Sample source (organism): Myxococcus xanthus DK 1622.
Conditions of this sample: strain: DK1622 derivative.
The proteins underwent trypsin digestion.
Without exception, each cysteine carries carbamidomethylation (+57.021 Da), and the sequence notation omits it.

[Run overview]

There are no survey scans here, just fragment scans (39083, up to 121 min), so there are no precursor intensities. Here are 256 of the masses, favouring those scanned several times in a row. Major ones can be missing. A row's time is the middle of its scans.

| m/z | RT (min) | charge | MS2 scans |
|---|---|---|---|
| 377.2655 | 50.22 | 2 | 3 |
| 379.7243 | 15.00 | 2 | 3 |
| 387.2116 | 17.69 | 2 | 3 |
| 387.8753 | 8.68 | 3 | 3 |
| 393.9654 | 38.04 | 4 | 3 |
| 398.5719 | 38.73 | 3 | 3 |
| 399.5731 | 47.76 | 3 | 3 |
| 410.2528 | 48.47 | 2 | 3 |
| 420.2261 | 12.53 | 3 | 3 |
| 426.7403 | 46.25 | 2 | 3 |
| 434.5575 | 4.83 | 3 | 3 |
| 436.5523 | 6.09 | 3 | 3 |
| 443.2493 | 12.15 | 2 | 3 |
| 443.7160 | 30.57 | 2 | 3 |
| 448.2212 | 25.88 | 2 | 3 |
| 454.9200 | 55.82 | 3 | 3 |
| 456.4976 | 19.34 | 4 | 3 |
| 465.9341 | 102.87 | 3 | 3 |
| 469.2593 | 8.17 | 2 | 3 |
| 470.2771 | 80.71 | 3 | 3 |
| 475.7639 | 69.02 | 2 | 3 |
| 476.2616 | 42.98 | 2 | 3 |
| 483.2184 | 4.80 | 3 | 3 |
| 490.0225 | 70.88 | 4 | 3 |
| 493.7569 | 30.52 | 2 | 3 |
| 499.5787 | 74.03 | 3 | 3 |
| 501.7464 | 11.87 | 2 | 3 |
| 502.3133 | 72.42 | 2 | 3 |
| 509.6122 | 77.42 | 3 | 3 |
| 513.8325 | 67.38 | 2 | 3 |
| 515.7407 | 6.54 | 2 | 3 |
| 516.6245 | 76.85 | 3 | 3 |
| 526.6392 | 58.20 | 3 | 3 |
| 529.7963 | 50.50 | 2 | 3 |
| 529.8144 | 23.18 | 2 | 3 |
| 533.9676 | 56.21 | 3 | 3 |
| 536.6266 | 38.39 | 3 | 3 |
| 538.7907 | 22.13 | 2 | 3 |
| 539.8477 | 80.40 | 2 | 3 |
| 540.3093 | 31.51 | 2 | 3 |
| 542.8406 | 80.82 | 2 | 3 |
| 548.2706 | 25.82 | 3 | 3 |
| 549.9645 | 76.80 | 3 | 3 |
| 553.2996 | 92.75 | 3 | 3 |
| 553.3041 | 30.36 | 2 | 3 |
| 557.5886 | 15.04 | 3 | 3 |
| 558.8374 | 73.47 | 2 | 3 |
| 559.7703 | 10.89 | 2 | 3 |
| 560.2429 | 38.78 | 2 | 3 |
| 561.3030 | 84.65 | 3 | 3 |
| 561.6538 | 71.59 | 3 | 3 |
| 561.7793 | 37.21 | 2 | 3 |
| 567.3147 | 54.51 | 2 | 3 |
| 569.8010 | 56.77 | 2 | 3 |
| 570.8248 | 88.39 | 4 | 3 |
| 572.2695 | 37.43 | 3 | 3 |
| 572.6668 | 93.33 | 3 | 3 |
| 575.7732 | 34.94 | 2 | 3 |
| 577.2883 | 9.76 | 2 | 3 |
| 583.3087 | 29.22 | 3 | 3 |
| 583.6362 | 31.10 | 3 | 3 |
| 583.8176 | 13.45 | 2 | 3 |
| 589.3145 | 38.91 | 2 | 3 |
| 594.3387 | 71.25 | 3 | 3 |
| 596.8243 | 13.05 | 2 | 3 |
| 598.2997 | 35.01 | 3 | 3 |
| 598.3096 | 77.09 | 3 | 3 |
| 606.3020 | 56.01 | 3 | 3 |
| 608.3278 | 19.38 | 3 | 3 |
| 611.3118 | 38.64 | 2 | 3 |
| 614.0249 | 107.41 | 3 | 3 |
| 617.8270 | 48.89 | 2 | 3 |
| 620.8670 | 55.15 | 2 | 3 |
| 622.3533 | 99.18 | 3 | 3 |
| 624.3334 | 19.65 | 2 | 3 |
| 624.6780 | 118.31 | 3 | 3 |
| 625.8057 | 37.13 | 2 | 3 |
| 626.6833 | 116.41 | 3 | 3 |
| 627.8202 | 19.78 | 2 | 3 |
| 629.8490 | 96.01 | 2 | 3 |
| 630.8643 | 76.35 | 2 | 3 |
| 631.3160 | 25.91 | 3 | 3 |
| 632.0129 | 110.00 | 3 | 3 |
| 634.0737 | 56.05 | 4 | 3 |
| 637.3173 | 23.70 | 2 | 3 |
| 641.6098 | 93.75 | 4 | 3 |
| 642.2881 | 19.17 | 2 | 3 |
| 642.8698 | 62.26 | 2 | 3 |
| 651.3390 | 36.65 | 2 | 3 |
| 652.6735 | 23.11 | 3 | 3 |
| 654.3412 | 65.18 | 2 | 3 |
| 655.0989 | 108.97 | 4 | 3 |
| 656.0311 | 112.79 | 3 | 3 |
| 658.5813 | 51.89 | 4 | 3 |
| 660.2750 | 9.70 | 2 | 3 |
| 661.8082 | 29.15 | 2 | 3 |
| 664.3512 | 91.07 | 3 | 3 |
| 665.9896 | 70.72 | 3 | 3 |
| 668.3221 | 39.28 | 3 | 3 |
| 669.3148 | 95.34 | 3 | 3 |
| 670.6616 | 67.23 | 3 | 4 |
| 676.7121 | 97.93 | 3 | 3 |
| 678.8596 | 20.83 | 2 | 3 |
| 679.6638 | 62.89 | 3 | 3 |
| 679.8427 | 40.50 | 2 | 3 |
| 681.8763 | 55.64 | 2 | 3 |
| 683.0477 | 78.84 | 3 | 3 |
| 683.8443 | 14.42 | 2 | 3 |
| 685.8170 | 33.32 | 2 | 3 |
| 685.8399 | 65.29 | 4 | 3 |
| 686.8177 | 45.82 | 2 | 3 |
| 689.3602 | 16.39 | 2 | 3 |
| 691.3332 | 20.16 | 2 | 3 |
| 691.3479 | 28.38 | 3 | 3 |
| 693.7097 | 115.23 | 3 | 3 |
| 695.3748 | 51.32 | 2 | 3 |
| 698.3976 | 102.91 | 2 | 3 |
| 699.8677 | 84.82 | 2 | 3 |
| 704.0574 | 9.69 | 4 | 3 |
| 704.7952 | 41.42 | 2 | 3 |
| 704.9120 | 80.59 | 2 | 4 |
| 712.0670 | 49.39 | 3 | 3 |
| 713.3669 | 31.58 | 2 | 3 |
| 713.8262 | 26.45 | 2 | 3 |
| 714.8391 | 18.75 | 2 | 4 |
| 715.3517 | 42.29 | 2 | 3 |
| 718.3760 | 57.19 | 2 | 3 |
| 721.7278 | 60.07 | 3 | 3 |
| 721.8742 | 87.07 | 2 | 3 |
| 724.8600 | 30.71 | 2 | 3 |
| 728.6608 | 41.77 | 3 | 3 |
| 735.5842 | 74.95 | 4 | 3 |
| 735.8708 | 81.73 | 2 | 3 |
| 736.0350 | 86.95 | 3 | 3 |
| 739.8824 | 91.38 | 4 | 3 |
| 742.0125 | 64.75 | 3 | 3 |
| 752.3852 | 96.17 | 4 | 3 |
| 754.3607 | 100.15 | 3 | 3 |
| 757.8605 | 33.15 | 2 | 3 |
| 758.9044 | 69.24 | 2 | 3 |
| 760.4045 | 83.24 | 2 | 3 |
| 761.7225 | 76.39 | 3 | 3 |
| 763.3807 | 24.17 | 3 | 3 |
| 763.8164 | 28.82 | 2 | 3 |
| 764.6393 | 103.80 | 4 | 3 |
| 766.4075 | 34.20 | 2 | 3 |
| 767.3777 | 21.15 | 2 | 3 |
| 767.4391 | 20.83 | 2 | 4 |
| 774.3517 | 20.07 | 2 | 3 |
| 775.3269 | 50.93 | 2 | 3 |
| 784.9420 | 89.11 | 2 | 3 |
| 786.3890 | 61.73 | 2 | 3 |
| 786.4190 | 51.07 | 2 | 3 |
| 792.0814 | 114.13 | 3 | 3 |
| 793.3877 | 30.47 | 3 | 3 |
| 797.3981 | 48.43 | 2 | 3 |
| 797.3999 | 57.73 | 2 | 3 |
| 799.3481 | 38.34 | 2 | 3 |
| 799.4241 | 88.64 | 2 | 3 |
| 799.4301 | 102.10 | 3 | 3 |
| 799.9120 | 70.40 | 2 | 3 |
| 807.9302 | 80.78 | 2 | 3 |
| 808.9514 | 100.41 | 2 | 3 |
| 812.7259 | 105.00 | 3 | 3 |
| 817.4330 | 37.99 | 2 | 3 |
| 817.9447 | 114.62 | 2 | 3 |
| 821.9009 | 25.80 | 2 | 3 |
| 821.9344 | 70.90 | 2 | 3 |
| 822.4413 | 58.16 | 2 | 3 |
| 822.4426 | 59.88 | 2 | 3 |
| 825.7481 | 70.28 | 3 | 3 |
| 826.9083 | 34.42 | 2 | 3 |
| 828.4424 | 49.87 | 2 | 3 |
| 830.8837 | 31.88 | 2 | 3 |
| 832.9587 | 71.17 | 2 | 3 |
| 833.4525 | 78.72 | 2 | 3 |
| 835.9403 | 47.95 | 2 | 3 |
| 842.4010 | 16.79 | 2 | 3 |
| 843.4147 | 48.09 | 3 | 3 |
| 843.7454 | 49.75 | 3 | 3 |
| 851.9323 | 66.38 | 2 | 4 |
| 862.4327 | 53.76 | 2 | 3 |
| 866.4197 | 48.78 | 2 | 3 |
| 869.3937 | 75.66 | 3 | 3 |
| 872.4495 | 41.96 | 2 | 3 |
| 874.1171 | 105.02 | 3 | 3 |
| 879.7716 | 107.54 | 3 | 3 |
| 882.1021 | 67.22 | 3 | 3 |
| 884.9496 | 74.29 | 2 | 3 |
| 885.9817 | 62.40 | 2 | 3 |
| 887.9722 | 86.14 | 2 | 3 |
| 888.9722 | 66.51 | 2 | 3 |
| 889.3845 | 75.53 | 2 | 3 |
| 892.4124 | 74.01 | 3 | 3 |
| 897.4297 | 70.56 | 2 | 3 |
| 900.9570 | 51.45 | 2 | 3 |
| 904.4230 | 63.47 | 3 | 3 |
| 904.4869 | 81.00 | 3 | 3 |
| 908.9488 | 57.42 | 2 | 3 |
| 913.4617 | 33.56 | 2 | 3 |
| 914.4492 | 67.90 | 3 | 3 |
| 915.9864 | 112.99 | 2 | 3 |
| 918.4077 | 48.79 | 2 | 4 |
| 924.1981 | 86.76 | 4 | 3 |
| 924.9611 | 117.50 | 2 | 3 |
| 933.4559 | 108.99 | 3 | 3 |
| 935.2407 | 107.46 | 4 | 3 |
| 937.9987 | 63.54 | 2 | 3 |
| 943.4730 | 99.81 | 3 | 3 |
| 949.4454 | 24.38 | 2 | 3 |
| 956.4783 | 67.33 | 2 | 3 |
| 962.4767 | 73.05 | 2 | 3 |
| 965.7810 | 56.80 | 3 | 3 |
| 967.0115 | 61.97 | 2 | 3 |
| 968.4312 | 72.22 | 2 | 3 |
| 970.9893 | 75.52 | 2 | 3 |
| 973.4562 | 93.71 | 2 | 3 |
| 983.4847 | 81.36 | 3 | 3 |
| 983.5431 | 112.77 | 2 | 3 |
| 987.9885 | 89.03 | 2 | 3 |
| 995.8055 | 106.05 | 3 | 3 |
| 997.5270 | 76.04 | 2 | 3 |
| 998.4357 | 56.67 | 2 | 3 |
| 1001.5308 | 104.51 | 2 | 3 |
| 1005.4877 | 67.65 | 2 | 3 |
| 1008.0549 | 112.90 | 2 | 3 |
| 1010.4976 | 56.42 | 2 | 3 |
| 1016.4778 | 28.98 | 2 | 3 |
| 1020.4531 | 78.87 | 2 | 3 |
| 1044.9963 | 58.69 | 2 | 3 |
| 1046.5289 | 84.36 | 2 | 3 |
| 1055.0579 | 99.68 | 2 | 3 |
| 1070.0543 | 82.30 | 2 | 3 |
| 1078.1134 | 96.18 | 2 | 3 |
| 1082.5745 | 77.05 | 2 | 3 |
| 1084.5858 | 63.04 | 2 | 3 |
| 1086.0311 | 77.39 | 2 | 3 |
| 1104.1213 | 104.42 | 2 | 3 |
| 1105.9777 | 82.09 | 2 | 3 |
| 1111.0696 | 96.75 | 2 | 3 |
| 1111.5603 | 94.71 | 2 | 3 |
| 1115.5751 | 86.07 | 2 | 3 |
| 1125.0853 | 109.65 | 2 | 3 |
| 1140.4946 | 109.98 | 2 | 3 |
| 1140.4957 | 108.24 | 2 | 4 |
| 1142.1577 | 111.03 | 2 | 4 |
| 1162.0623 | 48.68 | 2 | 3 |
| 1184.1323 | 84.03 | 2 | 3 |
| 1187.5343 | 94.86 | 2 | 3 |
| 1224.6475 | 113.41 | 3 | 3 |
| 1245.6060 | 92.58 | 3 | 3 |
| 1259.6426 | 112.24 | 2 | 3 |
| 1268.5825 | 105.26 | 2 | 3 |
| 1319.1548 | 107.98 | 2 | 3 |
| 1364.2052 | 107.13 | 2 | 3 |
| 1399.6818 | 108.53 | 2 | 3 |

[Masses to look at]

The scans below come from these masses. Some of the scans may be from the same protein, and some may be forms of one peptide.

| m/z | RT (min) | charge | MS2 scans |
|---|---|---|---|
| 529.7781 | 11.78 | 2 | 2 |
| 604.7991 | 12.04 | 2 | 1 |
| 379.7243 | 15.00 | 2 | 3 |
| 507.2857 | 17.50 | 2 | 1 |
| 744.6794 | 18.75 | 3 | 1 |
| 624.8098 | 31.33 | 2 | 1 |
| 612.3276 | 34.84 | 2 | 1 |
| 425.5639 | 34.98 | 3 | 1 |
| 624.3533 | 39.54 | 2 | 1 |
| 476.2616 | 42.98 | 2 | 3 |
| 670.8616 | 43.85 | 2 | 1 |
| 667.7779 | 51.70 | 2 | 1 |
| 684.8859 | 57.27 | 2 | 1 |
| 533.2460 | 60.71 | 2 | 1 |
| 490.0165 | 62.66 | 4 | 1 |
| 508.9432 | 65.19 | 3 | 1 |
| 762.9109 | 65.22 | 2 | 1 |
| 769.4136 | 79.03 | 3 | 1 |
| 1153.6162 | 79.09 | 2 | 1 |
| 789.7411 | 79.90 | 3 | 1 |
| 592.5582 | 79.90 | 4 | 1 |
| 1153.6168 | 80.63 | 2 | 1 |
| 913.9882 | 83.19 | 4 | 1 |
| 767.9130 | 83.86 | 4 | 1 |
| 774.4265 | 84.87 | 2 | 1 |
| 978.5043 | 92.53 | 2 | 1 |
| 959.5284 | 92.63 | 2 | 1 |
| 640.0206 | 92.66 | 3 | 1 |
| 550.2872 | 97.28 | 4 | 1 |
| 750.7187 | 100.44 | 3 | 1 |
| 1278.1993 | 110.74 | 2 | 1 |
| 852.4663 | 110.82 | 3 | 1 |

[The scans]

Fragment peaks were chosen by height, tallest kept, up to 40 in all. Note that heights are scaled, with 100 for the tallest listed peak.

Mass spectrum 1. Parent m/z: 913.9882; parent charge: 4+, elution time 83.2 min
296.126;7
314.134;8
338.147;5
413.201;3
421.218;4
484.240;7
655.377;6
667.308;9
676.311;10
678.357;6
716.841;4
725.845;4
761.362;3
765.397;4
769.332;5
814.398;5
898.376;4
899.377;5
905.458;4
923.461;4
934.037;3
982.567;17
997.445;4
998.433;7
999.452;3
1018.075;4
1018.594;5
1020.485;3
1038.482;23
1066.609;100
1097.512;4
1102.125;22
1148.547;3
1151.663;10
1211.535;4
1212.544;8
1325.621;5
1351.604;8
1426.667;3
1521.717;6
ID: SHPVSGLSGTDPSEVAPAPSLALVTERPAPLELTTR
Certainty: high
Interpreted peaks: 1066.609: y20²⁺, 1038.482: b11, 1102.125: y21²⁺, 982.567: y18²⁺, 1151.663: y22²⁺, 676.311: b14²⁺, 667.308: b14-H2O²⁺, 314.134: int. TDP, 1351.604: b14, 296.126: int. TDP-H2O, 484.240: int. PSEVA, 655.377: y18³⁺, 1521.717: b16, 678.357: b7, 923.461: b10, 1018.075: y19²⁺, 725.845: b15²⁺, 716.841: b15-H2O²⁺, 421.218: b4, 765.397: b8, 761.362: b16²⁺, 934.037: y17²⁺, 413.201: int. PSEV, 1020.485: b11-H2O

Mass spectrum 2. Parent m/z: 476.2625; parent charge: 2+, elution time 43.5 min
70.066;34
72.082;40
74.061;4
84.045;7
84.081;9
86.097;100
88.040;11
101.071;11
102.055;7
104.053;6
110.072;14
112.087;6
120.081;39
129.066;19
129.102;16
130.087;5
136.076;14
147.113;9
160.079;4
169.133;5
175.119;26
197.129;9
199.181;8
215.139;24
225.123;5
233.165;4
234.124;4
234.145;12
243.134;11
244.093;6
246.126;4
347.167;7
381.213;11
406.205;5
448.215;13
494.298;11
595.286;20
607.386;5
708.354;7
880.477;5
ID: AGDTILFSK
Certainty: very high
Interpreted peaks: 86.097: imm L/I, 120.081: imm F, 215.139: int. TI, 129.066: b2, 129.102: y1-H2O, 234.145: y2, 381.213: y3, 101.071: a2, 494.298: y4, 88.040: imm D, 84.081: imm K-NH3, 147.113: y1, 197.129: int. TI-H2O, 244.093: b3, 607.386: y5, 130.087: y1-NH3, 880.477: y8, 74.061: imm T

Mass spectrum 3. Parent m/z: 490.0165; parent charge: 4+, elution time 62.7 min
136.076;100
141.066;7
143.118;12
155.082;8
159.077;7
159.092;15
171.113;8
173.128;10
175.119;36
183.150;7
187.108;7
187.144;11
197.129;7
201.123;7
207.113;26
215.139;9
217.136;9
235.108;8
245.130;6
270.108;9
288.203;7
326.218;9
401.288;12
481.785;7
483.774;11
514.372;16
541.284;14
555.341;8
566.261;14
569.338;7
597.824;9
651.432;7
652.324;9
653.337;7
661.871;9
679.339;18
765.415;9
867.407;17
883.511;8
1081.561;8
ID: YAGTEIKLDGEEHLILR
Certainty: very high
Interpreted peaks: 136.076: imm Y, 175.119: y1, 207.113: a2, 514.372: y4, 541.284: y9²⁺, 401.288: y3, 483.774: y8²⁺, 661.871: y11²⁺, 326.218: y5²⁺, 597.824: y10²⁺, 1081.561: y9, 235.108: b2, 651.432: y5, 141.066: int. GT-H2O, 159.077: int. GT, 288.203: y2

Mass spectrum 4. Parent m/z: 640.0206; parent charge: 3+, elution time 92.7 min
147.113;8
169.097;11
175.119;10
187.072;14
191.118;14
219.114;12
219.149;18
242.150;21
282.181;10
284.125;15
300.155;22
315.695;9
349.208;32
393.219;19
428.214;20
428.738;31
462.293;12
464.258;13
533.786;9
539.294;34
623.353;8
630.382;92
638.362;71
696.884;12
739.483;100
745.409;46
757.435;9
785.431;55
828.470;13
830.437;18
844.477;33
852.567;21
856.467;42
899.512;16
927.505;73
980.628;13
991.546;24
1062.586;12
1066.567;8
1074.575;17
ID: RPVADVFAAFVDPAITTK
Certainty: very high
Interpreted peaks: 630.382: y6, 927.505: b9, 638.362: b6, 785.431: b7, 745.409: y7, 856.467: b8, 539.294: b5, 844.477: y8, 349.208: y3, 428.738: b8²⁺, 991.546: y9, 393.219: b7²⁺, 1074.575: b10, 899.512: a9, 284.125: int. DPA, 191.118: int. FA-CO, 828.470: a8, 464.258: b9²⁺, 219.114: int. FA, 462.293: y4, 1062.586: y10, 169.097: int. PA, 282.181: int. PAI, 315.695: y6²⁺, 757.435: a7, 147.113: y1
Probable second peptide in the scan: DALQIPALAIVR/2 at m/z 640.39, with 175.119: y1, 187.072: b2, 300.155: b3, 428.214: b4, 739.483: y7, 852.567: y8, 980.628: y9

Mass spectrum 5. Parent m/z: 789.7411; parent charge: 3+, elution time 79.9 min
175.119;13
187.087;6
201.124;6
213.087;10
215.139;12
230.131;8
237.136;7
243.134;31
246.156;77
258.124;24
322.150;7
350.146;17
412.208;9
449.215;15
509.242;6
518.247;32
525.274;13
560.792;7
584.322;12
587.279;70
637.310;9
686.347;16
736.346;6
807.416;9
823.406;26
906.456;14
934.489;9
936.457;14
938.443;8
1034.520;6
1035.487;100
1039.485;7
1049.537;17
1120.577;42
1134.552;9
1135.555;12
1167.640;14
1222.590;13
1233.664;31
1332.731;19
ID: AWLEHGIELALVPDHVPEDAR
Certainty: very high
Interpreted peaks: 1035.487: y9, 246.156: y2, 587.279: y5, 1120.577: b10, 518.247: y9²⁺, 243.134: int. LE, 1233.664: b11, 823.406: y7, 258.124: b2, 1332.731: b12, 1049.537: b9, 350.146: int. PDH, 686.347: y6, 449.215: int. VPDH, 936.457: b8, 175.119: y1, 525.274: b9²⁺, 1135.555: y10 M+1, 215.139: int. LE-CO, 213.087: int. PD, 412.208: y7²⁺, 637.310: b5, 807.416: b7, 934.489: y17²⁺, 1134.552: y10, 230.131: a2, 237.136: int. HV, 560.792: b10²⁺, 509.242: y9-H2O²⁺

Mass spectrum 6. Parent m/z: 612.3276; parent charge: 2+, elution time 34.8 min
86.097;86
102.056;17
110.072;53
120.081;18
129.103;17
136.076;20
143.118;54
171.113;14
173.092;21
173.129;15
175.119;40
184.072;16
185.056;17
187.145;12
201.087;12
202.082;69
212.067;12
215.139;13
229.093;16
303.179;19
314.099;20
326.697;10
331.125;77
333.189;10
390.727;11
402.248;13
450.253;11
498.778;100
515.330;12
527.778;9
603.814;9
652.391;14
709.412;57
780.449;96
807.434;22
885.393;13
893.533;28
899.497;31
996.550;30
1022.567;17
ID: SNEIAGHLNLR
Certainty: very high
Interpreted peaks: 780.449: y7, 86.097: imm L/I, 331.125: b3, 202.082: b2, 709.412: y6, 110.072: imm H, 175.119: y1, 893.533: y8, 314.099: b3-NH3, 185.056: b2-NH3, 1022.567: y9, 102.056: imm E, 184.072: b2-H2O, 652.391: y5, 402.248: y3, 515.330: y4, 390.727: y7²⁺, 326.697: y5²⁺, 603.814: precursor-NH3²⁺

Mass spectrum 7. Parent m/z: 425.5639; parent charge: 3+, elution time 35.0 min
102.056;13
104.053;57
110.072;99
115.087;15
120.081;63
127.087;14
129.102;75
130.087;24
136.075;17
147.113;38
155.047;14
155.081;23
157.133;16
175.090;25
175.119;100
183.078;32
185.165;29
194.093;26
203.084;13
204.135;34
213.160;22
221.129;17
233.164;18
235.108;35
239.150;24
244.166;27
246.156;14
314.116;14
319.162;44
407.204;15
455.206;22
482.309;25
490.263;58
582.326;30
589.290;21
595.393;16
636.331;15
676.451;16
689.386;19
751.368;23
ID: QAMAALLEKDGK
Certainty: high
Interpreted peaks: 129.102: y1-H2O, 104.053: imm M, 319.162: y3, 147.113: y1, 204.135: y2, 183.078: b2-NH3, 130.087: y1-NH3, 455.206: b5-H2O, 689.386: y6, 314.116: b3-NH3, 102.056: imm E

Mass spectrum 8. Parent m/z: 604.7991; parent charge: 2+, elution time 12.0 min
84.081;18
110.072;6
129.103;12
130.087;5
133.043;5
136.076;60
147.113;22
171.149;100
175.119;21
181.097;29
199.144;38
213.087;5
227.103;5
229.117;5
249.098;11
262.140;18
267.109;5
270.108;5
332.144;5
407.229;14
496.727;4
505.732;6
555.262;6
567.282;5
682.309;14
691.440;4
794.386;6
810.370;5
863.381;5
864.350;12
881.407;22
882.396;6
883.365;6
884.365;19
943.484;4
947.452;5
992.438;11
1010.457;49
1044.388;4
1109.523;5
ID: VVESGFRGDDK
Certainty: very high
Interpreted peaks: 171.149: a2, 1010.457: y9, 199.144: b2, 147.113: y1, 881.407: y8, 84.081: imm K-NH3, 262.140: y2, 129.103: y1-H2O, 992.438: y9-H2O, 794.386: y7, 505.732: y9²⁺, 555.262: y10²⁺, 229.117: int. VE, 130.087: y1-NH3, 947.452: b9, 1109.523: y10, 496.727: y9-H2O²⁺

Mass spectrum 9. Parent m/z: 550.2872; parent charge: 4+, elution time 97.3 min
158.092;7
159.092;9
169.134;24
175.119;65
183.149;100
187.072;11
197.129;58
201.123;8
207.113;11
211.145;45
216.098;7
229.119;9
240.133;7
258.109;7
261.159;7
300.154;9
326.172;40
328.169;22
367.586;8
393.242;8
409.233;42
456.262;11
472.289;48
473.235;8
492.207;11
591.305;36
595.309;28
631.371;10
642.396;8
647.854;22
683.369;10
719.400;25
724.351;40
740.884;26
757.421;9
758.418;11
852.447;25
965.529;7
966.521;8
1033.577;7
ID: FSQELLDALDTLKEWPHR
Certainty: very high
Interpreted peaks: 175.119: y1, 409.233: y3, 724.351: y5, 591.305: y9²⁺, 595.309: y4, 740.884: y12²⁺, 852.447: y6, 647.854: y10²⁺, 207.113: a2, 492.207: b4, 683.369: y11²⁺, 300.154: int. LDA, 159.092: imm W, 965.529: y7, 158.092: y1-NH3

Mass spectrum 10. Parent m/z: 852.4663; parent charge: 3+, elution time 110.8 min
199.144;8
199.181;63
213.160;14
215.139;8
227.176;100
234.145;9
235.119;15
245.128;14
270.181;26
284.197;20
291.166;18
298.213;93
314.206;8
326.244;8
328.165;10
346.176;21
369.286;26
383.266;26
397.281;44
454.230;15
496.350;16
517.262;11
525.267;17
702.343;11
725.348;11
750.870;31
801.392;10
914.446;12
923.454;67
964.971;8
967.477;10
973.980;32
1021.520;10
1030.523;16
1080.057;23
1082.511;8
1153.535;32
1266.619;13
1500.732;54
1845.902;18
ID: LLAVVLTPFTPHIADEIAEAYGSK
Certainty: very high
Interpreted peaks: 227.176: b2, 298.213: b3, 923.454: y17²⁺, 199.181: a2, 1500.732: y14, 397.281: b4, 1153.535: y11, 973.980: y18²⁺, 750.870: y14²⁺, 369.286: a4, 270.181: int. AVV, 383.266: int. LAVV, 1080.057: y20²⁺, 346.176: int. TPF, 284.197: int. LAV, 1845.902: y17, 291.166: y3, 525.267: y5, 496.350: b5, 1030.523: y19²⁺, 235.119: int. PH, 454.230: y4, 245.128: int. PF, 213.160: int. VL, 1266.619: y12, 914.446: y17-H2O²⁺, 725.348: y7, 702.343: y13²⁺, 328.165: int. TPF-H2O, 967.477: y9, 801.392: y15²⁺, 1021.520: y19-H2O²⁺, 234.145: y2, 199.144: int. VV, 215.139: int. LT, 314.206: int. VLT, 964.971: y18-H2O²⁺

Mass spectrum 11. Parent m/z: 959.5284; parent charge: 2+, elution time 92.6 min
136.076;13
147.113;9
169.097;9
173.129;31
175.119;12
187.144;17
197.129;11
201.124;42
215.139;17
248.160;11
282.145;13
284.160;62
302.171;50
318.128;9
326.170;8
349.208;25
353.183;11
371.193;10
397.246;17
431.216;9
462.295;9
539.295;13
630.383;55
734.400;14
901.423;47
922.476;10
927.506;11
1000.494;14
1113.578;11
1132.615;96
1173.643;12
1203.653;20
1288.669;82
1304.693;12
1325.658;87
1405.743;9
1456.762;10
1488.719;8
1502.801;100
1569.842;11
The same neutral mass as scan 4, at another charge and at about the same time. Recurring here: scan 4's b5, b9, y1, y3, y4 and y6.
ID: RPVADVFAAFVDPAITTK
Certainty: high
Interpreted peaks: 1288.669: b12, 630.383: y6, 349.208: y3, 539.295: b5, 1173.643: b11, 248.160: y2, 927.506: b9, 1569.842: b15, 1456.762: b14, 147.113: y1, 462.295: y4
Probable second peptide in the scan: TVTLPTTAPISTPYWLR/2 at m/z 959.03, with 175.119: y1, 201.124: b2, 302.171: b3, 734.400: y5, 922.476: y7, 1132.615: y9, 1203.653: y10, 1304.693: y11, 1405.743: y12, 1502.801: y13

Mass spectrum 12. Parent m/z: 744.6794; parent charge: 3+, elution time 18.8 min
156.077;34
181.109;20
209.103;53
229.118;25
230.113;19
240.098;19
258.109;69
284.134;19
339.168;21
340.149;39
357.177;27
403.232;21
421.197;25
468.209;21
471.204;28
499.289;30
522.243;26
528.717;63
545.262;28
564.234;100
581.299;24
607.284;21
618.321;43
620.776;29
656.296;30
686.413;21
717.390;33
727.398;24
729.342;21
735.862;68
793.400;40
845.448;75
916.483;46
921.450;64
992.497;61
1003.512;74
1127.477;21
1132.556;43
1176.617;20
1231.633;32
ID: HAAHQHGSDDALAGAGTLTHGAH
Certainty: very high
Interpreted peaks: 564.234: b11²⁺, 921.450: y10, 528.717: b10²⁺, 992.497: y11, 209.103: b2, 793.400: y8, 156.077: y1, 656.296: b13²⁺, 620.776: b12²⁺, 545.262: b5, 471.204: b9²⁺, 522.243: y5, 421.197: y4, 1127.477: b11, 1176.617: y13, 181.109: a2, 230.113: int. AGT, 284.134: y3

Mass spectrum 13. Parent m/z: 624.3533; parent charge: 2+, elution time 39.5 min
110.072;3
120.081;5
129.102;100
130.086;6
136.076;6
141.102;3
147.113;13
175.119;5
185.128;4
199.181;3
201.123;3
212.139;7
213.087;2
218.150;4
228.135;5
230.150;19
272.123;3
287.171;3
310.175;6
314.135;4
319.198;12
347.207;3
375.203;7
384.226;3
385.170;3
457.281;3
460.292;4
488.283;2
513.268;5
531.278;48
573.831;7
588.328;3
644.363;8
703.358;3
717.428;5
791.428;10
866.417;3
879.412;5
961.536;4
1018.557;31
ID: TKGGLFIPDTAK
Certainty: very high
Interpreted peaks: 129.102: y1-H2O, 531.278: y5, 1018.557: y10, 230.150: b2, 147.113: y1, 319.198: y3, 791.428: y7, 644.363: y6, 212.139: b2-H2O, 375.203: int. GGLF, 573.831: y11²⁺, 130.086: y1-NH3, 120.081: imm F, 717.428: b7, 513.268: y5-H2O, 228.135: int. GGL, 961.536: y9, 314.135: int. PDT, 218.150: y2, 457.281: b5, 201.123: y2-NH3, 385.170: int. PDTA, 287.171: b3, 213.087: int. PD

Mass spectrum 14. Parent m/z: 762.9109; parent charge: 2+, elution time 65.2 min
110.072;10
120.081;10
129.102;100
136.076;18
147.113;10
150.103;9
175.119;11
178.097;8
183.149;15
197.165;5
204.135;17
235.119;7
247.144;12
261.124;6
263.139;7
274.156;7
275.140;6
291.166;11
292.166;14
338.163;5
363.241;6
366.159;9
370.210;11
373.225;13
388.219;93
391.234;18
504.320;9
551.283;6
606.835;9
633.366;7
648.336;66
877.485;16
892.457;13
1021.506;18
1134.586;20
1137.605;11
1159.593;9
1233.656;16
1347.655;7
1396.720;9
ID: KYVLEMLPYPSGK
Certainty: very high
Interpreted peaks: 129.102: y1-H2O, 388.219: y4, 648.336: y6, 1134.586: y10, 1021.506: y9, 136.076: imm Y, 391.234: b3, 204.135: y2, 877.485: b7, 1233.656: y11, 292.166: b2, 892.457: y8, 373.225: b3-H2O, 370.210: y4-H2O, 1137.605: b9, 291.166: y3, 147.113: y1, 504.320: b4, 1396.720: y12, 274.156: b2-H2O, 633.366: b5, 263.139: int. YV, 551.283: y5, 261.124: int. PY, 275.140: b2-NH3, 363.241: a3

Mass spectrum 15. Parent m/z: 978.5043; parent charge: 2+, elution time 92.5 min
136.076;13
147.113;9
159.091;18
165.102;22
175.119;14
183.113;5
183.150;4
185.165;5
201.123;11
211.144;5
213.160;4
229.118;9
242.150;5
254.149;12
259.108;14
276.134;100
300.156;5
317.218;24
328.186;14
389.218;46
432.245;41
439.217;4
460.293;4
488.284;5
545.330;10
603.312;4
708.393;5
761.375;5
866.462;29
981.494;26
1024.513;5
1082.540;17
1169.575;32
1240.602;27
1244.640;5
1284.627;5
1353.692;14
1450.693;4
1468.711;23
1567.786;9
ID: no peptide assigned

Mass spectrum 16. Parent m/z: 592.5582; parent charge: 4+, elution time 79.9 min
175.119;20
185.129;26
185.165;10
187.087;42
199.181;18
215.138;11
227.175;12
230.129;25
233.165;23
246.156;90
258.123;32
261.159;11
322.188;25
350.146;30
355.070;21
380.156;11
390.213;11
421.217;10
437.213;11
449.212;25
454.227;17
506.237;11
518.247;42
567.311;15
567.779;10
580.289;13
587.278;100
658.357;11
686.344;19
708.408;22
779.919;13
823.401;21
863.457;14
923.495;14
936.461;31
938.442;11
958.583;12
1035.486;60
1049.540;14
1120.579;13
The same neutral mass as scan 5, in a different charge state and at about the same time. Recurring here: that scan's b10, y1, y2, y5, y6, y7, y9 and y9²⁺.
ID: AWLEHGIELALVPDHVPEDAR
Certainty: very high
Interpreted peaks: 587.278: y5, 246.156: y2, 1035.486: y9, 518.247: y9²⁺, 258.123: b2, 936.461: b8, 350.146: int. PDH, 185.129: int. LA, 230.129: a2, 449.212: int. VPDH, 823.401: y7, 175.119: y1, 686.344: y6, 1049.540: b9, 1120.579: b10, 938.442: y8, 437.213: int. LEHG, 567.779: y10²⁺

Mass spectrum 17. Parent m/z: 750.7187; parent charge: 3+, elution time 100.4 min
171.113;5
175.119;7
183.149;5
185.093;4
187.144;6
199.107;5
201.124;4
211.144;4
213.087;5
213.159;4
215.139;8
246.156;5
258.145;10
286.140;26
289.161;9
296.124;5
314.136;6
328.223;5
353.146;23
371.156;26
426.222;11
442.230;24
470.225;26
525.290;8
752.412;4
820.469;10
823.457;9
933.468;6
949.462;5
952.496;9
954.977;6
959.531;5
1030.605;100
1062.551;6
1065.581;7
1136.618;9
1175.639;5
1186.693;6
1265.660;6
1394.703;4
ID: DGLVTAEGLEEALEAQVVHGGR
Certainty: very high
Interpreted peaks: 286.140: b3, 442.230: int. LEAQ, 426.222: y4, 258.145: a3, 1136.618: y11, 823.457: y8, 952.496: y9, 289.161: y3, 525.290: y5, 1065.581: y10, 175.119: y1, 933.468: y18²⁺, 1265.660: y12, 1394.703: y13, 752.412: y7

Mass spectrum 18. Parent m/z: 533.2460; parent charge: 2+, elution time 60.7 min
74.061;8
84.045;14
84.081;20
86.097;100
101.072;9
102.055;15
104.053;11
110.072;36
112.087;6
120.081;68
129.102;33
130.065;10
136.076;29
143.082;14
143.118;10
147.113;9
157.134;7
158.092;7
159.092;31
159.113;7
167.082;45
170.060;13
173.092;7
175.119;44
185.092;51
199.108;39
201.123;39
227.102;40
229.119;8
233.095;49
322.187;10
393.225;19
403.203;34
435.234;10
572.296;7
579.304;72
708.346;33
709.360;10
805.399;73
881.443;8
ID: EMPEWAFR
Certainty: very high
Interpreted peaks: 805.399: y6, 579.304: y4, 120.081: imm F, 233.095: a2, 175.119: y1, 227.102: int. PE, 199.108: int. PE-CO, 403.203: y6²⁺, 708.346: y5, 159.092: imm W, 393.225: y3, 102.055: a1, 84.045: imm E-H2O, 104.053: imm M, 322.187: y2, 158.092: y1-NH3, 112.087: imm R-NH3

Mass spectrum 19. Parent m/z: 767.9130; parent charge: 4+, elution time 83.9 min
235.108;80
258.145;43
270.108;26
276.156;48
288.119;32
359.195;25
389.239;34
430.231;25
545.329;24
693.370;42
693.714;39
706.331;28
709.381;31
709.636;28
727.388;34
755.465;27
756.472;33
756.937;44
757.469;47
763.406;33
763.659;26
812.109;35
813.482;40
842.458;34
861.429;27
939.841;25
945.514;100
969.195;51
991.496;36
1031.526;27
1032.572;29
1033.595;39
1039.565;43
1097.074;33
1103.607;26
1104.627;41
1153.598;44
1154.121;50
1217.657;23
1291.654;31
Relative to scan 3, the neutral mass is about 1111.59 Da heavier. The peaks in common include scan 3's b2. Shifted by that mass, divided by the ion's charge: scan 3's y8²⁺ to 1039.565 (y18²⁺ here), y9²⁺ to 1097.074 (y19²⁺ here), y10²⁺ to 1153.598 (y20²⁺ here), y11²⁺ to 1217.657 (y21²⁺ here).
ID: YAGTEIKLDGEEHLILREEDVLGVIEK
Certainty: high
Interpreted peaks: 945.514: y25³⁺, 235.108: b2, 969.195: y26³⁺, 276.156: y2, 757.469: y7, 756.937: y13²⁺, 1153.598: y20²⁺, 1039.565: y18²⁺, 258.145: y2-H2O, 693.370: y18³⁺, 813.482: y14²⁺, 991.496: b9, 812.109: y21³⁺, 389.239: y3, 763.406: b7, 1097.074: y19²⁺, 288.119: int. GTE, 709.381: y25⁴⁺, 709.636: y25⁴⁺ M+1, 763.659: precursor-NH3⁴⁺, 270.108: int. GTE-H2O, 430.231: b8-NH3²⁺, 545.329: y5, 1217.657: y21²⁺

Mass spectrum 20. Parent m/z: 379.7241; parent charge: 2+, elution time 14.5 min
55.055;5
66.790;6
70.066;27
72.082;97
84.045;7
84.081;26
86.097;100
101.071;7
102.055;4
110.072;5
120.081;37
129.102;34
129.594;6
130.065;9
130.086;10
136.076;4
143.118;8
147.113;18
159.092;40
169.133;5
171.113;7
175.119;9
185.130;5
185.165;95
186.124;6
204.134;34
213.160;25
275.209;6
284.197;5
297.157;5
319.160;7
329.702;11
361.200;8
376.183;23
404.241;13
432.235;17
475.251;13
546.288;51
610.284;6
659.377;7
ID: VIAVGN[Deamidated]GK
Certainty: very high
Interpreted peaks: 86.097: imm L/I, 72.082: imm V, 185.165: a2, 546.288: y6, 129.102: y1-H2O, 204.134: y2, 84.081: imm K-NH3, 213.160: b2, 376.183: y4, 147.113: y1, 475.251: y5, 130.086: y1-NH3, 143.118: int. AV-CO, 659.377: y7, 171.113: int. AV, 319.160: y3, 186.124: y2-H2O, 185.130: int. IA, 284.197: b3

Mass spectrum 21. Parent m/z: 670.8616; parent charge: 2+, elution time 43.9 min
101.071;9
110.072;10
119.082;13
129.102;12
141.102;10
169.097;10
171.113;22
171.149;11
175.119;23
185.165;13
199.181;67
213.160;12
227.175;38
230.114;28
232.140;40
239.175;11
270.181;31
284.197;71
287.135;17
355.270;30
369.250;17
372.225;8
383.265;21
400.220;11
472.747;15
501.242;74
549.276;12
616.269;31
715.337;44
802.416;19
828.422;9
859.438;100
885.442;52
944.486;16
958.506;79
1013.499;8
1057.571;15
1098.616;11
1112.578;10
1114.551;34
ID: LITQGIVN[Deamidated]GPDGR
Certainty: very high
Interpreted peaks: 501.242: y5, 199.181: a2, 885.442: y9, 715.337: y7, 232.140: y2, 227.175: b2, 1114.551: y11, 270.181: int. GIV, 616.269: y6, 175.119: y1, 287.135: int. TQG, 400.220: int. ITQG, 101.071: imm Q, 828.422: y8, 1013.499: y10

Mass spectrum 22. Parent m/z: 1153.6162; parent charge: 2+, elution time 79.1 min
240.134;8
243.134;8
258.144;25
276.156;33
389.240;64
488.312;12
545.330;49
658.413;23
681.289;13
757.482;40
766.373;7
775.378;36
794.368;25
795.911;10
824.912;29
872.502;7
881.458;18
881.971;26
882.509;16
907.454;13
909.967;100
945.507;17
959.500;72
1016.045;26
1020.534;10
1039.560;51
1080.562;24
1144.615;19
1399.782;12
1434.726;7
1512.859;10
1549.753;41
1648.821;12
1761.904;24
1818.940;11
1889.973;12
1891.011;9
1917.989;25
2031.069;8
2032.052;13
Compared with scan 19, the neutral mass is about 762.41 Da lighter. Recurring here: that scan's y2, y3, y5, y7 and y18²⁺.
ID: LDGEEHLILREEDVLGVIEK
Certainty: very high
Interpreted peaks: 909.967: b16²⁺, 959.500: b17²⁺, 389.240: y3, 1039.560: y18²⁺, 545.330: y5, 1549.753: b13, 757.482: y7, 775.378: b13²⁺, 276.156: y2, 824.912: b14²⁺, 1016.045: b18²⁺, 258.144: a3, 1917.989: b17, 794.368: b7, 1080.562: b19²⁺, 1761.904: b15, 658.413: y6, 1144.615: precursor-H2O²⁺, 881.458: b15²⁺, 681.289: b6, 907.454: b8, 1399.782: y12, 1648.821: b14, 488.312: y4, 1818.940: b16, 1512.859: y13, 1020.534: b9, 2031.069: b18, 243.134: int. IE, 1434.726: b12, 766.373: b13-H2O²⁺, 872.502: y8

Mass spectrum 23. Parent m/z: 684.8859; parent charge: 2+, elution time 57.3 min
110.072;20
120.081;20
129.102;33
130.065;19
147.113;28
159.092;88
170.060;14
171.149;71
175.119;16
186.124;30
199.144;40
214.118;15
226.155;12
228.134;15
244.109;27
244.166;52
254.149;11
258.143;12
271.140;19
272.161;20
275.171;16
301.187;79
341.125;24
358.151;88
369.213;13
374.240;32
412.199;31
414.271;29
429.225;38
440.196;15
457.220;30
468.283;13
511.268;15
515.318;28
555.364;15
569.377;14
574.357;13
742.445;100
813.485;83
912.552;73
ID: WGNVVAPASIVQK
Certainty: very high
Interpreted peaks: 742.445: y7, 159.092: imm W, 358.151: b3, 813.485: y8, 912.552: y9, 171.149: int. VV-CO, 199.144: int. VV, 429.225: a4, 129.102: y1-H2O, 374.240: y3, 457.220: b4, 186.124: int. NV-CO, 147.113: y1, 244.109: b2, 341.125: b3-NH3, 272.161: int. ASI, 271.140: int. GNV, 275.171: y2, 440.196: b4-NH3, 228.134: int. VQ, 214.118: int. NV, 468.283: int. PASIV, 369.213: int. PASI, 574.357: y5, 258.143: y2-NH3, 254.149: int. ASI-H2O

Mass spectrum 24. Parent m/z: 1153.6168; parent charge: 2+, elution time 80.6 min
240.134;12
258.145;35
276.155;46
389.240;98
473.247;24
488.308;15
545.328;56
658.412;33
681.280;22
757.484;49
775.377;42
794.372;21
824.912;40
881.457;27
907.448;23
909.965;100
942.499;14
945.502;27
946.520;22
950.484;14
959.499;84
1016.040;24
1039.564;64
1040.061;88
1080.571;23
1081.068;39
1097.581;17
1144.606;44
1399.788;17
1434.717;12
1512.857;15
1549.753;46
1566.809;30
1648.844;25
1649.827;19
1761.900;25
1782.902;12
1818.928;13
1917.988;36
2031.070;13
The same precursor as scan 22, but 2 min later. The peaks in common include that scan's y3, y4, y5, y6, y7, y12, y13 and y18²⁺.
ID: LDGEEHLILREEDVLGVIEK
Certainty: very high
Interpreted peaks: 909.965: b16²⁺, 389.240: y3, 1040.061: y18²⁺ M+1, 959.499: b17²⁺, 1039.564: y18²⁺, 545.328: y5, 757.484: y7, 276.155: y2, 1549.753: b13, 1144.606: precursor-H2O²⁺, 775.377: b13²⁺, 824.912: b14²⁺, 1081.068: b19²⁺ M+1, 1917.988: b17, 258.145: a3, 658.412: y6, 881.457: b15²⁺, 1761.900: b15, 1648.844: b14, 1016.040: b18²⁺, 1080.571: b19²⁺, 907.448: b8, 681.280: b6, 946.520: y16²⁺, 794.372: b7, 1399.788: y12, 488.308: y4, 1512.857: y13, 950.484: b17-H2O²⁺, 2031.070: b18, 1818.928: b16, 1434.717: b12

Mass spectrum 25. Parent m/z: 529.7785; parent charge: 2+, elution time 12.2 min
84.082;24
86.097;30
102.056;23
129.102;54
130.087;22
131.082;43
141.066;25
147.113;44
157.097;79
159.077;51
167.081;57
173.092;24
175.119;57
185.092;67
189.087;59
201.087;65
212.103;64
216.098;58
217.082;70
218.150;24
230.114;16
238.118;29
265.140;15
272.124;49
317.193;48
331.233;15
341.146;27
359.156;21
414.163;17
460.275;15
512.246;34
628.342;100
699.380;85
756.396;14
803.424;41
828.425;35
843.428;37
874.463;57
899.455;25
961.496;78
ID: PSAGSQAELAK
Certainty: very high
Interpreted peaks: 157.097: a2, 961.496: y10, 185.092: b2, 216.098: int. SAG, 167.081: b2-H2O, 874.463: y9, 129.102: y1-H2O, 147.113: y1, 803.424: y8, 86.097: imm L/I, 238.118: b3-H2O, 218.150: y2, 84.082: imm K-NH3, 102.056: imm E, 130.087: y1-NH3, 331.233: y3, 460.275: y4

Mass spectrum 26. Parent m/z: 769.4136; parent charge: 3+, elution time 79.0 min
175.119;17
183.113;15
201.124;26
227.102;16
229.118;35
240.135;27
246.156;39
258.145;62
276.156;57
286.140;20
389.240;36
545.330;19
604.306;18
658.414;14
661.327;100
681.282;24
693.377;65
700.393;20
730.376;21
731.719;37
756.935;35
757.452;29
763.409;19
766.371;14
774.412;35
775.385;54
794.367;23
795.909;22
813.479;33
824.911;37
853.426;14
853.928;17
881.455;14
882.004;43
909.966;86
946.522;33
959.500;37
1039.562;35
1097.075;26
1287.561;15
The same neutral mass as scan 24, at another charge, but 2 min earlier. Shared peaks include that scan's b16²⁺, b17²⁺, y2, y3, y5, y6, y16²⁺ and y18²⁺.
ID: LDGEEHLILREEDVLGVIEK
Certainty: very high
Interpreted peaks: 909.966: b16²⁺, 693.377: y18³⁺, 258.145: a3, 276.156: y2, 775.385: b13²⁺, 882.004: y15²⁺, 824.911: b14²⁺, 731.719: y19³⁺, 959.500: b17²⁺, 389.240: y3, 756.935: y13²⁺, 229.118: b2, 1039.562: y18²⁺, 946.522: y16²⁺, 813.479: y14²⁺, 1097.075: y19²⁺, 201.124: a2, 681.282: b6, 794.367: b7, 286.140: b3, 700.393: y12²⁺, 763.409: precursor-H2O³⁺, 545.330: y5, 766.371: b13-H2O²⁺, 881.455: b15²⁺, 658.414: y6
Probable second peptide in the scan: GPLGDHFYSSPEMLLGGSVDAR/3 at m/z 769.03, with 175.119: y1, 246.156: y2, 604.306: y6, 661.327: y7, 774.412: y8, 1287.561: b12

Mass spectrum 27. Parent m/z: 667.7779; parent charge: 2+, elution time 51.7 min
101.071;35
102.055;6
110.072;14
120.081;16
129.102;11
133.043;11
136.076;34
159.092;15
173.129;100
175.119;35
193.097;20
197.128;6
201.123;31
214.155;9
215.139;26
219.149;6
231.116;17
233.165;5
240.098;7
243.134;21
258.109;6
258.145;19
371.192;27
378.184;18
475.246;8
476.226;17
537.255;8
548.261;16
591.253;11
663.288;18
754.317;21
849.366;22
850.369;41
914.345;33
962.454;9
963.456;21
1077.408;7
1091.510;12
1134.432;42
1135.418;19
ID: SLGYCYDWDR
Certainty: very high
Interpreted peaks: 173.129: a2, 1134.432: y8, 175.119: y1, 136.076: imm Y, 914.345: y6, 201.123: b2, 754.317: y5, 258.145: b3, 476.226: y3, 159.092: imm W, 133.043: imm C(cam), 591.253: y4, 1077.408: y7
Probable second peptide in the scan: LEQLWDACAAR/2 at m/z 666.82, with 243.134: b2, 371.192: b3, 548.261: y5, 663.288: y6, 849.366: y7, 962.454: y8

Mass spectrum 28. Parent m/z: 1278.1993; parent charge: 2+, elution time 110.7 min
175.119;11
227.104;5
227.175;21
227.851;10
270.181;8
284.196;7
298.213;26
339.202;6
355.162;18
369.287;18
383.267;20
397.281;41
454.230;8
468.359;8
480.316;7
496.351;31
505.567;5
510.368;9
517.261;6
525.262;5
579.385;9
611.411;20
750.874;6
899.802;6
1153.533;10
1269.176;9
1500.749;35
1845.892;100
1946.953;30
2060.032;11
The same neutral mass as scan 10, in a different charge state and at about the same time. Shared peaks include that scan's b4, b5, y4, y5, y11, y14, y14²⁺ and y17.
ID: LLAVVLTPFTPHIADEIAEAYGSK
Certainty: high
Interpreted peaks: 1845.892: y17, 397.281: b4, 1500.749: y14, 496.351: b5, 1946.953: y18, 298.213: b3, 227.175: b2, 383.267: int. LAVV, 369.287: a4, 2060.032: y19, 1153.533: y11, 1269.176: precursor-H2O²⁺, 454.230: y4, 270.181: int. AVV, 284.196: int. LAV, 750.874: y14²⁺, 525.262: y5

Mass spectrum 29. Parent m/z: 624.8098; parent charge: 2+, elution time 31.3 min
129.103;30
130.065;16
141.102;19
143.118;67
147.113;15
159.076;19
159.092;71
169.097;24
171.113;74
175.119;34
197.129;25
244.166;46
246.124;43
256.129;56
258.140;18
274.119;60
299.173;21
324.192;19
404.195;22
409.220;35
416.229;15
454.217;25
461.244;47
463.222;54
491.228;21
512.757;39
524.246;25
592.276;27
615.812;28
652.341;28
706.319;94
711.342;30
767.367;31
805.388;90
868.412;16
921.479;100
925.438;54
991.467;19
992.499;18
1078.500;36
ID: VASWVNTSCPK
Certainty: high
Interpreted peaks: 706.319: y6, 805.388: y7, 171.113: b2, 159.092: imm W, 143.118: a2, 274.119: int. SW, 244.166: y2, 246.124: int. SW-CO, 1078.500: y9, 129.103: y1-H2O, 592.276: y5, 404.195: y3, 491.228: y4, 991.467: y8, 147.113: y1
Probable second peptide in the scan: TGPAPLSYGQTR/2 at m/z 624.32, with 159.076: b2, 175.119: y1, 256.129: b3, 461.244: y4, 711.342: y6, 921.479: y8

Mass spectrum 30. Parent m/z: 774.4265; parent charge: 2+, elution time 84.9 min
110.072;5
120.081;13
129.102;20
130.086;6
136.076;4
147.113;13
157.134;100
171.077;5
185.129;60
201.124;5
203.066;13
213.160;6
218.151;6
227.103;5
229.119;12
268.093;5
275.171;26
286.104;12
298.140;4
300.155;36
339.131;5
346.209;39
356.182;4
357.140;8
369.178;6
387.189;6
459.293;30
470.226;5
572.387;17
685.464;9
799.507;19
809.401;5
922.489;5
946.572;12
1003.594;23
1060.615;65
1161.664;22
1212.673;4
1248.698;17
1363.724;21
ID: ALDSTGGFNLLLAGAK
Certainty: very high
Interpreted peaks: 157.134: a2, 1060.615: y11, 185.129: b2, 346.209: y4, 300.155: b3, 459.293: y5, 275.171: y3, 1003.594: y10, 1161.664: y12, 1363.724: y14, 129.102: y1-H2O, 799.507: y8, 1248.698: y13, 120.081: imm F, 203.066: int. DS, 147.113: y1, 229.119: int. LD, 946.572: y9, 685.464: y7, 369.178: b4-H2O, 387.189: b4, 130.086: y1-NH3, 218.151: y2, 470.226: b5-H2O, 201.124: y2-NH3

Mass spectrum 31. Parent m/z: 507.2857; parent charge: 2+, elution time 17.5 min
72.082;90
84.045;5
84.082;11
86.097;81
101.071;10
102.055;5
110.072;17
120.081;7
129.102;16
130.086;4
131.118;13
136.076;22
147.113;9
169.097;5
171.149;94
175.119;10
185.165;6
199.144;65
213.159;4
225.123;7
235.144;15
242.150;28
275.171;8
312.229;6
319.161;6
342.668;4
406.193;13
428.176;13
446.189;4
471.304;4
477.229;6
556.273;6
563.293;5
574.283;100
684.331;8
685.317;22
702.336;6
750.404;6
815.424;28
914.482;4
ID: VVIQPASGDK
Certainty: very high
Interpreted peaks: 574.283: y6, 171.149: a2, 72.082: imm V, 86.097: imm L/I, 199.144: b2, 815.424: y8, 242.150: int. IQ, 685.317: y7-NH3, 129.102: y1-H2O, 406.193: y4, 428.176: int. PASGD, 84.082: imm K-NH3, 101.071: imm Q, 147.113: y1, 684.331: y7-H2O, 702.336: y7, 319.161: y3, 185.165: int. VI-CO, 556.273: y6-H2O, 312.229: b3, 477.229: y5, 169.097: int. PA, 84.045: imm Q-NH3, 213.159: int. VI, 130.086: y1-NH3, 342.668: y7-H2O²⁺

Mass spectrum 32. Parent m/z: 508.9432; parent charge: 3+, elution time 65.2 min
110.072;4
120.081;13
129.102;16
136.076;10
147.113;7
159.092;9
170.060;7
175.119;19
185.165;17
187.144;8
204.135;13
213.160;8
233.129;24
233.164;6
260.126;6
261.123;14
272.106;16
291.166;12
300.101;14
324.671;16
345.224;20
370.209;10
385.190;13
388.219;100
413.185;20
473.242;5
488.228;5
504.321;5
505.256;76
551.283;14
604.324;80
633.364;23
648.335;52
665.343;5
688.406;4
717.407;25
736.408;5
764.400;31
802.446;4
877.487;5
The same neutral mass as scan 14, in a different charge state and at about the same time. Recurring here: scan 14's b5, b7, y1, y2, y3, y4, y5 and y6.
ID: KYVLEMLPYPSGK
Certainty: very high
Interpreted peaks: 388.219: y4, 648.335: y6, 764.400: b6, 233.129: int. PY-CO, 633.364: b5, 185.165: int. VL-CO, 324.671: y6²⁺, 129.102: y1-H2O, 551.283: y5, 261.123: int. PY, 204.135: y2, 291.166: y3, 370.209: y4-H2O, 136.076: imm Y, 213.160: int. VL, 147.113: y1, 736.408: a6, 504.321: b4, 877.487: b7, 473.242: int. VLEM

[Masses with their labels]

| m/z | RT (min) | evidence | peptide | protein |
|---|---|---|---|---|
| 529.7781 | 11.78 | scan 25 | PSAGSQAELAK | General secretory system II protein E, N-terminal domain protein (Q1D416) |
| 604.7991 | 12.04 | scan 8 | VVESGFRGDDK | Activator of Hsp90 ATPase homologue 1/2-like C-terminal domain-containing protein (Q1DEI0) |
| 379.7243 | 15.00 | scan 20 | VIAVGN[Deamidated]GK | groES |
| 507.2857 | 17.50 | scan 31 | VVIQPASGDK | leuS |
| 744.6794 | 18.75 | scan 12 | HAAHQHGSDDALAGAGTLTHGAH | Oxidoredutase membrane subunit, NrfD family (Q1CZF8) |
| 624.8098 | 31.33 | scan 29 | VASWVNTSCPK | leuS |
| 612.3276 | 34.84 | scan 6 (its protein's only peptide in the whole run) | SNEIAGHLNLR | Acyl carier protein (Q1D5E7) (rests on one peptide) |
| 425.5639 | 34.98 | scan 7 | QAMAALLEKDGK | leuS |
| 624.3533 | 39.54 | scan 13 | TKGGLFIPDTAK | groES |
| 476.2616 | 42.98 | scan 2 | AGDTILFSK | groES |
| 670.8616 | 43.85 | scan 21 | LITQGIVN[Deamidated]GPDGR | leuS |
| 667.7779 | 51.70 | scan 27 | SLGYCYDWDR | leuS |
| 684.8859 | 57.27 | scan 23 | WGNVVAPASIVQK | leuS |
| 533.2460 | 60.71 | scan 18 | EMPEWAFR | leuS |
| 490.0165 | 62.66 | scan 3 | YAGTEIKLDGEEHLILR | groES |
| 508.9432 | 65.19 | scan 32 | KYVLEMLPYPSGK | leuS |
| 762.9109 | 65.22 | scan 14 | KYVLEMLPYPSGK | leuS |
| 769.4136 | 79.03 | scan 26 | LDGEEHLILREEDVLGVIEK | groES |
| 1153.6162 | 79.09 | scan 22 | LDGEEHLILREEDVLGVIEK | groES |
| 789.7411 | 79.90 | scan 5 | AWLEHGIELALVPDHVPEDAR | Activator of Hsp90 ATPase homologue 1/2-like C-terminal domain-containing protein (Q1DEI0) |
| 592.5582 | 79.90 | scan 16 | AWLEHGIELALVPDHVPEDAR | Activator of Hsp90 ATPase homologue 1/2-like C-terminal domain-containing protein (Q1DEI0) |
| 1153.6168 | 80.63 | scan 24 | LDGEEHLILREEDVLGVIEK | groES |
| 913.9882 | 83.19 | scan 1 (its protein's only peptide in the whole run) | SHPVSGLSGTDPSEVAPAPSLALVTERPAPLELTTR | Oligopeptide transporter, OPT family (Q1DDT0) (rests on one peptide) |
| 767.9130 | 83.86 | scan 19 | YAGTEIKLDGEEHLILREEDVLGVIEK | groES |
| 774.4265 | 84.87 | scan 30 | ALDSTGGFNLLLAGAK | Activator of Hsp90 ATPase homologue 1/2-like C-terminal domain-containing protein (Q1DEI0) |
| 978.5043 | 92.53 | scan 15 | unlabelled | - |
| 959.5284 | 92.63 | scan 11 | RPVADVFAAFVDPAITTK | Activator of Hsp90 ATPase homologue 1/2-like C-terminal domain-containing protein (Q1DEI0) |
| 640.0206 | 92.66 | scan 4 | RPVADVFAAFVDPAITTK | Activator of Hsp90 ATPase homologue 1/2-like C-terminal domain-containing protein (Q1DEI0) |
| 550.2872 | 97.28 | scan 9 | FSQELLDALDTLKEWPHR | leuS |
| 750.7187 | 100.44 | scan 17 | DGLVTAEGLEEALEAQVVHGGR | General secretory system II protein E, N-terminal domain protein (Q1D416) |
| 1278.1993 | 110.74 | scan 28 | LLAVVLTPFTPHIADEIAEAYGSK | leuS |
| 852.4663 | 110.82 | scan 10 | LLAVVLTPFTPHIADEIAEAYGSK | leuS |

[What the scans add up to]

- Scans 2, 3, 13, 19, 20, 22, 24 and 26: 6 peptides of Co-chaperonin GroES (groES, Q1D2S2). These scans cover residues 21-32, 40-47 and 61-96 of its 96 residues.
- Scans 4, 5, 8, 11, 16 and 30: 4 peptides of Activator of Hsp90 ATPase homologue 1/2-like C-terminal domain-containing protein (MXAN_0675, Q1DEI0). These scans cover residues 21-38, 107-117 and 123-159 of its 162 residues.
- Scans 7, 9, 10, 14, 18, 21, 23, 27, 28, 29, 31 and 32: 10 peptides of Leucine--tRNA ligase (leuS, Q1D366). These scans cover residues 35-47, 114-123, 187-194, 198-215, 360-369, 402-413, 483-493, 578-590, 596-608 and 727-750 of its 831 residues.
- Scans 17 and 25: 2 peptides of General secretory system II protein E, N-terminal domain protein (MXAN_4436, Q1D416). These scans cover residues 10-31 and 154-164 of its 431 residues.